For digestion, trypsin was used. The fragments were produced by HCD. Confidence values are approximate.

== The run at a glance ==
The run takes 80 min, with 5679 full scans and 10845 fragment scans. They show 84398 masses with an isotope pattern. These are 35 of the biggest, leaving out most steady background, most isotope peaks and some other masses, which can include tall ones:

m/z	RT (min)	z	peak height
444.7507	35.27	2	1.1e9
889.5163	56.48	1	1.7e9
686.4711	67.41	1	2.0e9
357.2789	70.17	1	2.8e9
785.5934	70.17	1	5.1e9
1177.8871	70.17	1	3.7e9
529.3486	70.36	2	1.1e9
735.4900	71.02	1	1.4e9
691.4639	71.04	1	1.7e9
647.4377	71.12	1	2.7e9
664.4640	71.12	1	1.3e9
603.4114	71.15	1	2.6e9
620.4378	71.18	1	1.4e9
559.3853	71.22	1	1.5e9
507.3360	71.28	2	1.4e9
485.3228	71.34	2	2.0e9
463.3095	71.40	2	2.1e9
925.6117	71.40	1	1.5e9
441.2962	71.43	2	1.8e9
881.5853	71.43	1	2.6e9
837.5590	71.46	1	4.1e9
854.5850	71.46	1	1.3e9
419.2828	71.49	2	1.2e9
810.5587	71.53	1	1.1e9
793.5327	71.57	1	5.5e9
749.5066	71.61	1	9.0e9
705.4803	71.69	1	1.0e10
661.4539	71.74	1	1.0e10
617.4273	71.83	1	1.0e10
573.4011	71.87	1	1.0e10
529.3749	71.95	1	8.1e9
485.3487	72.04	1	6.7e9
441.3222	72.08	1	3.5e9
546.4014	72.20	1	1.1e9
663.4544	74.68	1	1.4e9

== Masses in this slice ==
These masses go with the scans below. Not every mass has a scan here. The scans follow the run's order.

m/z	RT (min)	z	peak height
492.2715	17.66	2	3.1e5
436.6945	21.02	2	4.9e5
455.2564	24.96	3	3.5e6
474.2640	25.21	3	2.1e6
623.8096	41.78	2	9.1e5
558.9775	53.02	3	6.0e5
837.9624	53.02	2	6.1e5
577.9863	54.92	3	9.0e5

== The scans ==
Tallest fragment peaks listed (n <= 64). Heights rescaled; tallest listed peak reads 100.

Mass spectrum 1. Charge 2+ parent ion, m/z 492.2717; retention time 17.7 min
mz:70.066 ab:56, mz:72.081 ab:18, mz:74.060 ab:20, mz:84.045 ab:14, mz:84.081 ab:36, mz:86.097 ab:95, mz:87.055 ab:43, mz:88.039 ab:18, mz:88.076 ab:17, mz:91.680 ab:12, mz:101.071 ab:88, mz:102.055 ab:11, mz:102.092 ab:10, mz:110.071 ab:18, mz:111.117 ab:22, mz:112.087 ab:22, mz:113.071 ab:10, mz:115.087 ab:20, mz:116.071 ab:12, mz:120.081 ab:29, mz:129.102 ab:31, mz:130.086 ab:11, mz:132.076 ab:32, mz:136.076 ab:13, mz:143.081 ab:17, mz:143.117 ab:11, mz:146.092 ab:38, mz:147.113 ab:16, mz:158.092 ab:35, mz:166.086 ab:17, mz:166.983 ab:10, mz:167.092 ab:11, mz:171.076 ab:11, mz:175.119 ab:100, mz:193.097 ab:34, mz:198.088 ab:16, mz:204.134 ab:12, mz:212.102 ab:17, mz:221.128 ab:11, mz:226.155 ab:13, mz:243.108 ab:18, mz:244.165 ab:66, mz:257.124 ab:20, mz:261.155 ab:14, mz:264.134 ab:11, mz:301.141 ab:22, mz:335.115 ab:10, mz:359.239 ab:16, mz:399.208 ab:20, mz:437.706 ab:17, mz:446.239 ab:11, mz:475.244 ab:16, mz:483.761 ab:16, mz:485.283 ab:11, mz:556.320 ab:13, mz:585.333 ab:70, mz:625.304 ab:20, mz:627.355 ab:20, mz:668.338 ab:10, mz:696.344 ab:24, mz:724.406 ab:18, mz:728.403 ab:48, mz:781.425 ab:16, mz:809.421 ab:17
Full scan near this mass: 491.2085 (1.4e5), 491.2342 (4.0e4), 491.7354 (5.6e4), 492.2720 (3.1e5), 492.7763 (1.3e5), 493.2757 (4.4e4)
Peaks accounted for: 175.119: y1 +R | 359.239: y3 +AI | 585.333: y5 +PE | 243.108: b2 +(+57.02)-GQ | 399.208: b3 +R | 625.304: b5 +PE | 696.344: b6 +A | 809.421: b7 +I | 158.092: y1-NH3 | 724.406: y6-NH3 | 87.055: a1 | 781.425: a7 | 483.761: prec-NH3 2+ | 70.066: Imm-P | 84.045: Imm-E-H2O | 86.097: Imm-L/I | 101.071: Imm-Q | 102.055: Imm-E | 112.087: Imm-R-NH3
Likeliest peptide: (+57.02)-GQRPEAIR - possible, 55%; another sequence or form - possible, 45%

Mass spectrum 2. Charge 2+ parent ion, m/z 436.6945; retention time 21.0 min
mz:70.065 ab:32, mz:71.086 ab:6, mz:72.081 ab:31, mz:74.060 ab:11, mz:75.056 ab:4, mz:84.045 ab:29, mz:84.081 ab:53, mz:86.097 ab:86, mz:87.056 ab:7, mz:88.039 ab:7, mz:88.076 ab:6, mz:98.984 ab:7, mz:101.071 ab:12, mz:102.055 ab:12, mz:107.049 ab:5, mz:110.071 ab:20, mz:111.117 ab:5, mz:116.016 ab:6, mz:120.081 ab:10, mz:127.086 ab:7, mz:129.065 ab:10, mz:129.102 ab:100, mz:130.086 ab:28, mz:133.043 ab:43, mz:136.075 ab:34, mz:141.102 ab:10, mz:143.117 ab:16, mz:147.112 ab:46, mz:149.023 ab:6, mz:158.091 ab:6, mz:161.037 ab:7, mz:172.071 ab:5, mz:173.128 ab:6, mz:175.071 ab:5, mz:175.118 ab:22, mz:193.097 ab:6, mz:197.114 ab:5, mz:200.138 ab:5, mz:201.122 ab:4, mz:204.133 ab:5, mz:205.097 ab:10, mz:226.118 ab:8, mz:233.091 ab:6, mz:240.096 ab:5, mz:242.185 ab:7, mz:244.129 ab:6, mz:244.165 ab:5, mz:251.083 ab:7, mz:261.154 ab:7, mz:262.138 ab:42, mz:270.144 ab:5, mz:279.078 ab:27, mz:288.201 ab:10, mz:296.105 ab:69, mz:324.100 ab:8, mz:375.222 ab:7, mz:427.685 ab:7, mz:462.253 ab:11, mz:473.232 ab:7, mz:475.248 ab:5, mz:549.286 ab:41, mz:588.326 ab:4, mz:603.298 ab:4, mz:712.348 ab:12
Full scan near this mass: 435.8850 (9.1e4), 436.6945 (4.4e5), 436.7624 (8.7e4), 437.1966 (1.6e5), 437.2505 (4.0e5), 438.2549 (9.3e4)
Peaks accounted for: 147.112: y1 +K | 262.138: y2 +D | 375.222: y3 +I | 462.253: y4 +S | 549.286: y5 +S | 712.348: y6 +Y | 324.100: b2 +C(+57.02)Y | 129.102: y1-H2O | 130.086: y1-NH3 | 244.129: y2-H2O | 133.043: a1 | 296.105: a2 | 427.685: prec-H2O 2+ | 173.128: int SI-CO | 175.071: int SS | 201.122: int SI | 84.081: Imm-K-NH3 | 86.097: Imm-L/I | 88.039: Imm-D | 136.075: Imm-Y
Likeliest peptide: C(+57.02)YSSIDK - confident, 99%

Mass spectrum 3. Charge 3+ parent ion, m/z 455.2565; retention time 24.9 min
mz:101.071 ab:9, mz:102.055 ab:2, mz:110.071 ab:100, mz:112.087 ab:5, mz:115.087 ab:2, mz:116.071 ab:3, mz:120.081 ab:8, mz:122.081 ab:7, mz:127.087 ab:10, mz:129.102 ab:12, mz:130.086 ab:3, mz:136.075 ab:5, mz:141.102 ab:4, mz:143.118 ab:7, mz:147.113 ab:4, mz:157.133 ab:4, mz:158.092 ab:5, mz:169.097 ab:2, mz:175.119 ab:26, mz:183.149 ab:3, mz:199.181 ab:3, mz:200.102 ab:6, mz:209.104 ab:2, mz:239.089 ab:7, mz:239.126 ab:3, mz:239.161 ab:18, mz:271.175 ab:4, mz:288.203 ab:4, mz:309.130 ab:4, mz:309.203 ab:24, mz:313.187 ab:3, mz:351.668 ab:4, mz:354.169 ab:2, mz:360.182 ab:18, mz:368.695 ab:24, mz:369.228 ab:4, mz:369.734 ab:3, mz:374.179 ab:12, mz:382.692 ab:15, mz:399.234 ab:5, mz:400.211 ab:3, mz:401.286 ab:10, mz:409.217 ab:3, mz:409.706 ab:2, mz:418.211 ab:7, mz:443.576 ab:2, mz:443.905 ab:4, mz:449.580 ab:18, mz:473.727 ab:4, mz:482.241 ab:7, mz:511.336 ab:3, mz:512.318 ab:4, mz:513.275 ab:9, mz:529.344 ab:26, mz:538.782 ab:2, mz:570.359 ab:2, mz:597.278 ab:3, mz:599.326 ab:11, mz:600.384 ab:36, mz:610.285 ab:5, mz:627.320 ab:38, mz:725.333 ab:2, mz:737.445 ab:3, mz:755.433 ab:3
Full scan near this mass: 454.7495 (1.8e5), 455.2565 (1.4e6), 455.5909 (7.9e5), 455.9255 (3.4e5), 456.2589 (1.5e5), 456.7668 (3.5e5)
Peaks accounted for: 175.119: y1 +R | 288.203: y2 +L | 401.286: y3 +L | 529.344: y4 +Q | 600.384: y5 +A | 737.445: y6 +H | 369.228: y6 2+ | 399.234: b3 +RLE | 513.275: b4 +N | 627.320: b5 +N | 382.692: b6 2+ +H | 418.211: b7 2+ +A | 482.241: b8 2+ +Q | 538.782: b9 2+ +L | 158.092: y1-NH3 | 271.175: y2-NH3 | 511.336: y4-H2O | 512.318: y4-NH3 | 127.087: b2-NH3 2+ | 374.179: b6-NH3 2+ | 473.727: b8-NH3 2+ | 599.326: a5 | 449.580: prec-NH3 3+ | 200.102: int AQ | 209.104: int HA | 313.187: int AQL | 101.071: Imm-Q | 102.055: Imm-E | 110.071: Imm-H | 112.087: Imm-R-NH3
Likeliest peptide: RLENNHAQLLR - confident, 99%

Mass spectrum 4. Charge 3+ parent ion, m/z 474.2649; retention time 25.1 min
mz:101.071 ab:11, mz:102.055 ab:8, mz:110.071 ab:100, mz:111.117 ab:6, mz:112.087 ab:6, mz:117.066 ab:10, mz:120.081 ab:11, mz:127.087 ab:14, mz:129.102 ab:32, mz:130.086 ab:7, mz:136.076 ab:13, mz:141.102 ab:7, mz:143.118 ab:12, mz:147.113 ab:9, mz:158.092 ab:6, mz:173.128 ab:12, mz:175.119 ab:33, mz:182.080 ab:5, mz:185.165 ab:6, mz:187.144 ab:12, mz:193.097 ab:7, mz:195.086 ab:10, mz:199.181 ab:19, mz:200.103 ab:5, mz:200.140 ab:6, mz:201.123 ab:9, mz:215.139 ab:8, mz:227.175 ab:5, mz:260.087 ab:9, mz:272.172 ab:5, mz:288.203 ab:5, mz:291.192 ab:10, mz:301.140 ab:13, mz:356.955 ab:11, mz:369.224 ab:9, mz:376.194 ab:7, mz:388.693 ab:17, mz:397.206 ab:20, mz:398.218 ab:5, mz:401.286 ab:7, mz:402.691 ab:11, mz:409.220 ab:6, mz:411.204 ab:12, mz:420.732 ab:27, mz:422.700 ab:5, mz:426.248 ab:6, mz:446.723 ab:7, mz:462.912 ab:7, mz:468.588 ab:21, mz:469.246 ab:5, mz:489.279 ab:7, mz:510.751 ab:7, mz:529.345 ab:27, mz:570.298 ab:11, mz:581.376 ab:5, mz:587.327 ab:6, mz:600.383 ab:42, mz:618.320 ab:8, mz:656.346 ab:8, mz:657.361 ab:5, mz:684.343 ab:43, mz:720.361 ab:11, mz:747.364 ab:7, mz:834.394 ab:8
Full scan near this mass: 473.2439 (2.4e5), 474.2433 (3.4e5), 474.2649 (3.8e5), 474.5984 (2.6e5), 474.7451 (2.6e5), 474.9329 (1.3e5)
Relative to scan 3, this peptide measures about 57.03 Da heavier. The peaks in common include that scan's y1, y2, y3, y4, y5 and y6 2+. Moved by the same mass, divided by the ion's charge: scan 3's b4 to 570.298, b5 to 684.343, b6 2+ to 411.204, b7 2+ to 446.723, b8 2+ to 510.751.
Peaks accounted for: 175.119: y1 +R | 288.203: y2 +L | 401.286: y3 +L | 529.345: y4 +Q | 600.383: y5 +A | 369.224: y6 2+ +H | 426.248: y7 2+ +N | 570.298: b4 | 684.343: b5 +N | 411.204: b6 2+ +H | 446.723: b7 2+ +A | 510.751: b8 2+ +Q | 158.092: y1-NH3 | 402.691: b6-NH3 2+ | 656.346: a5 | 468.588: prec-NH3 3+ | 199.181: int LL-CO | 200.103: int AQ | 227.175: int LL | 101.071: Imm-Q | 102.055: Imm-E | 110.071: Imm-H | 112.087: Imm-R-NH3
Likeliest peptide: (+57.02)-RLENNHAQLLR - likely, 65%; another sequence or form - unlikely, 35%

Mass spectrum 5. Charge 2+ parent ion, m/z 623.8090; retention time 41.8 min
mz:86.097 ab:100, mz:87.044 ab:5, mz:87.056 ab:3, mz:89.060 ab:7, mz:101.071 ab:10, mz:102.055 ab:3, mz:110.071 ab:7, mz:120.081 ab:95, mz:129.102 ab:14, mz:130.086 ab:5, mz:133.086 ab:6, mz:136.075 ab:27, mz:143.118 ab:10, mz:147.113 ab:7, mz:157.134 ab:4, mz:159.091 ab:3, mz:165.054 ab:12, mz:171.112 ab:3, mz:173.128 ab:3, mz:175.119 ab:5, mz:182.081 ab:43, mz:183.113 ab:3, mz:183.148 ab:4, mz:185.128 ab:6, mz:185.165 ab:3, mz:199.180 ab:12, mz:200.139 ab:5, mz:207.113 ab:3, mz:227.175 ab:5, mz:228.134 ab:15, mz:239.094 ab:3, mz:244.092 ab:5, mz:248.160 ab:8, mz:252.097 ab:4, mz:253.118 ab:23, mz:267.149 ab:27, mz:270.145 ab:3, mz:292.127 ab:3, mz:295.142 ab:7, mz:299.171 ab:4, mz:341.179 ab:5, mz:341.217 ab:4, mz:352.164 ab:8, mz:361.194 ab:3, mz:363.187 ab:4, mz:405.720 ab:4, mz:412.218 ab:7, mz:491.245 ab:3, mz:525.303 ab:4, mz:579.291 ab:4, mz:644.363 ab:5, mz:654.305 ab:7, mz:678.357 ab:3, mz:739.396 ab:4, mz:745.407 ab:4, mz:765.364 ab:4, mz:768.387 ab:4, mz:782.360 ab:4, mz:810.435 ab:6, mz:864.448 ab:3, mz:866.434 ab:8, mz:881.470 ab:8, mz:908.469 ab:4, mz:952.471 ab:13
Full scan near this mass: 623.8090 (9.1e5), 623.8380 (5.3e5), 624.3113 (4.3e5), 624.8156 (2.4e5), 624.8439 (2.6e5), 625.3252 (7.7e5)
Peaks accounted for: 147.113: y1 +K | 248.160: y2 +T | 363.187: y3 +D | 491.245: y4 +Q | 654.305: y5 +Y | 782.360: y6 +Q | 952.471: y8 +GL | 295.142: b2 +FF | 352.164: b3 +G | 129.102: y1-H2O | 130.086: y1-NH3 | 267.149: a2 | 143.118: int GL-CO | 171.112: int GL | 244.092: int QD | 292.127: int QY | 299.171: int GLQ | 86.097: Imm-L/I | 101.071: Imm-Q | 120.081: Imm-F | 136.075: Imm-Y
Likeliest peptide: FFGLQYQDTK - confident, 98%

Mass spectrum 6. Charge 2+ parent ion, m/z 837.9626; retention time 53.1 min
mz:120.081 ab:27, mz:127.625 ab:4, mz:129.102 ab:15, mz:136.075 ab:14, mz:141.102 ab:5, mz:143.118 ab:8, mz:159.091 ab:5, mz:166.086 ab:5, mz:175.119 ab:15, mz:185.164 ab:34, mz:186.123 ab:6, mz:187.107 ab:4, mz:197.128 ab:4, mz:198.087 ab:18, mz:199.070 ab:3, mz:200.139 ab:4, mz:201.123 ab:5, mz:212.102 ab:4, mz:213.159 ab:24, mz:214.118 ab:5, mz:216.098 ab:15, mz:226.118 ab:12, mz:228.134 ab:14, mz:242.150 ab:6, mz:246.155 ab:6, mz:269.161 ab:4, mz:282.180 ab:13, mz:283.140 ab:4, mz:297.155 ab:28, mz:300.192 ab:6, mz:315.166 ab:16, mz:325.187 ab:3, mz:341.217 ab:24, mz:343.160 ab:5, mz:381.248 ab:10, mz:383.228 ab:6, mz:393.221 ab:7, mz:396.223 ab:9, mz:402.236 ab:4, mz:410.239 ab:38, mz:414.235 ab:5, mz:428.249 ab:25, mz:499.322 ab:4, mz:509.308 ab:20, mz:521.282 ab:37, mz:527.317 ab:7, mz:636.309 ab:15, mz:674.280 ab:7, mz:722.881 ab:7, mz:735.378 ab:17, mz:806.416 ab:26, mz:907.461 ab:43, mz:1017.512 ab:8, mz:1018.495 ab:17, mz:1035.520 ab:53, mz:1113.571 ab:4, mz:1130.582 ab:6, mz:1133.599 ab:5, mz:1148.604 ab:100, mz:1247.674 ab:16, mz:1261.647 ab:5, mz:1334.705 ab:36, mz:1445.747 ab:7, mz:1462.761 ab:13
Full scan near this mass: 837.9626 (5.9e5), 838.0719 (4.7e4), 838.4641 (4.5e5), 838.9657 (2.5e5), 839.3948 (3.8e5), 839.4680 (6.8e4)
Peaks accounted for: 175.119: y1 +R | 246.155: y2 +A | 393.221: y3 +F | 521.282: y4 +Q | 636.309: y5 +D | 735.378: y6 +V | 806.416: y7 +A | 907.461: y8 +T | 1035.520: y9 +Q | 1148.604: y10 +I | 1247.674: y11 +V | 1334.705: y12 +S | 1462.761: y13 +Q | 213.159: b2 +IV | 341.217: b3 +Q | 428.249: b4 +S | 527.317: b5 +V | 1017.512: y9-H2O | 1018.495: y9-NH3 | 1445.747: y13-NH3 | 722.881: y13-H2O 2+ | 410.239: b4-H2O | 509.308: b5-H2O | 185.164: a2 | 499.322: a5 | 187.107: int SV | 198.087: int QS-H2O | 200.139: int VQ-CO | 216.098: int QS | 228.134: int VQ | 242.150: int IQ | 282.180: int SVI-H2O | 297.155: int VQS-H2O | 300.192: int SVI | 315.166: int VQS | 343.160: int VDQ | 414.235: int VQSV | 120.081: Imm-F
Likeliest peptide: IVQSVIQTAVDQFAR - confident, 99%

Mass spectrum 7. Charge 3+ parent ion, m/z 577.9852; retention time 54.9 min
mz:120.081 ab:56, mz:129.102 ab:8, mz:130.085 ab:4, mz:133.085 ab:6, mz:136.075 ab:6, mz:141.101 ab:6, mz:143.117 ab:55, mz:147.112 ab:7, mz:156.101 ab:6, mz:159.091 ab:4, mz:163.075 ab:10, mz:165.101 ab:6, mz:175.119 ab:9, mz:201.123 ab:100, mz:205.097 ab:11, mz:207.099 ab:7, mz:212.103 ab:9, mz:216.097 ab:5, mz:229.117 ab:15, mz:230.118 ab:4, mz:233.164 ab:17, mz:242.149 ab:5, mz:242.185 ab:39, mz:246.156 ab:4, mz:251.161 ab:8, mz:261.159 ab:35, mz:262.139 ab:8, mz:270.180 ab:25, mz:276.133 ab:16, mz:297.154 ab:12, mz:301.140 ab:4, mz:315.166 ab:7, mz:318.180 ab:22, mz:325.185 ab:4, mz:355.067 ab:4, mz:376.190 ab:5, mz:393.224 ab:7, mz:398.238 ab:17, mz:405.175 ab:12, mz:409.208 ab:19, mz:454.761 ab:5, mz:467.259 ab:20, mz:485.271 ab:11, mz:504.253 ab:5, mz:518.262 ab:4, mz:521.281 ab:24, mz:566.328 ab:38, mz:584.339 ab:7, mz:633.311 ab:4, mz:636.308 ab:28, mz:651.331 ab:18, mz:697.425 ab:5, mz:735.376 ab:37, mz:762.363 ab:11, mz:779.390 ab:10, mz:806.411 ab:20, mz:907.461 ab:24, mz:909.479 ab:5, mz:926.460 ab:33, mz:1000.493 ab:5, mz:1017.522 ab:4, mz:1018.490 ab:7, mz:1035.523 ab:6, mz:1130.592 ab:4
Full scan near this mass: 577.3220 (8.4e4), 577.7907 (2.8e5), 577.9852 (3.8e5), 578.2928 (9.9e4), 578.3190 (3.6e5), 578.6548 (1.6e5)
Relative to scan 6, the neutral mass is about 57.02 Da heavier. The peaks in common include scan 6's y2, y3, y4, y5, y6, y7, y8 and y9. Shifted by that mass: that scan's b2 to 270.180, b3 to 398.238, b4 to 485.271, b5 to 584.339.
Peaks accounted for: 175.119: y1 +R | 246.156: y2 +A | 393.224: y3 +F | 521.281: y4 +Q | 636.308: y5 +D | 735.376: y6 +V | 806.411: y7 +A | 907.461: y8 +T | 1035.523: y9 +Q | 518.262: y9 2+ | 270.180: b2 +(+57.02)-IV | 398.238: b3 +Q | 485.271: b4 +S | 584.339: b5 +V | 697.425: b6 +I | 504.253: y4-NH3 | 1018.490: y9-NH3 | 1130.592: y10-H2O | 467.259: b4-H2O | 566.328: b5-H2O | 143.117: a1 | 242.185: a2 | 216.097: int QS | 242.149: int IQ | 276.133: int QF | 297.154: int VQS-H2O | 315.166: int VQS | 120.081: Imm-F
Likeliest peptide: (+57.02)-IVQSVIQTAVDQFAR - likely, 75%; another sequence or form - unlikely, 25%

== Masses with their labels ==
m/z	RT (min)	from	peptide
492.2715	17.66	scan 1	(+57.02)-GQRPEAIR (uncertain)
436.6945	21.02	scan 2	C(+57.02)YSSIDK
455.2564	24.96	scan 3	RLENNHAQLLR
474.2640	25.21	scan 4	(+57.02)-RLENNHAQLLR (uncertain)
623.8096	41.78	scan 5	FFGLQYQDTK
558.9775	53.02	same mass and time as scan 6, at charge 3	IVQSVIQTAVDQFAR
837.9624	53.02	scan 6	IVQSVIQTAVDQFAR
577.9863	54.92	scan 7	(+57.02)-IVQSVIQTAVDQFAR (uncertain)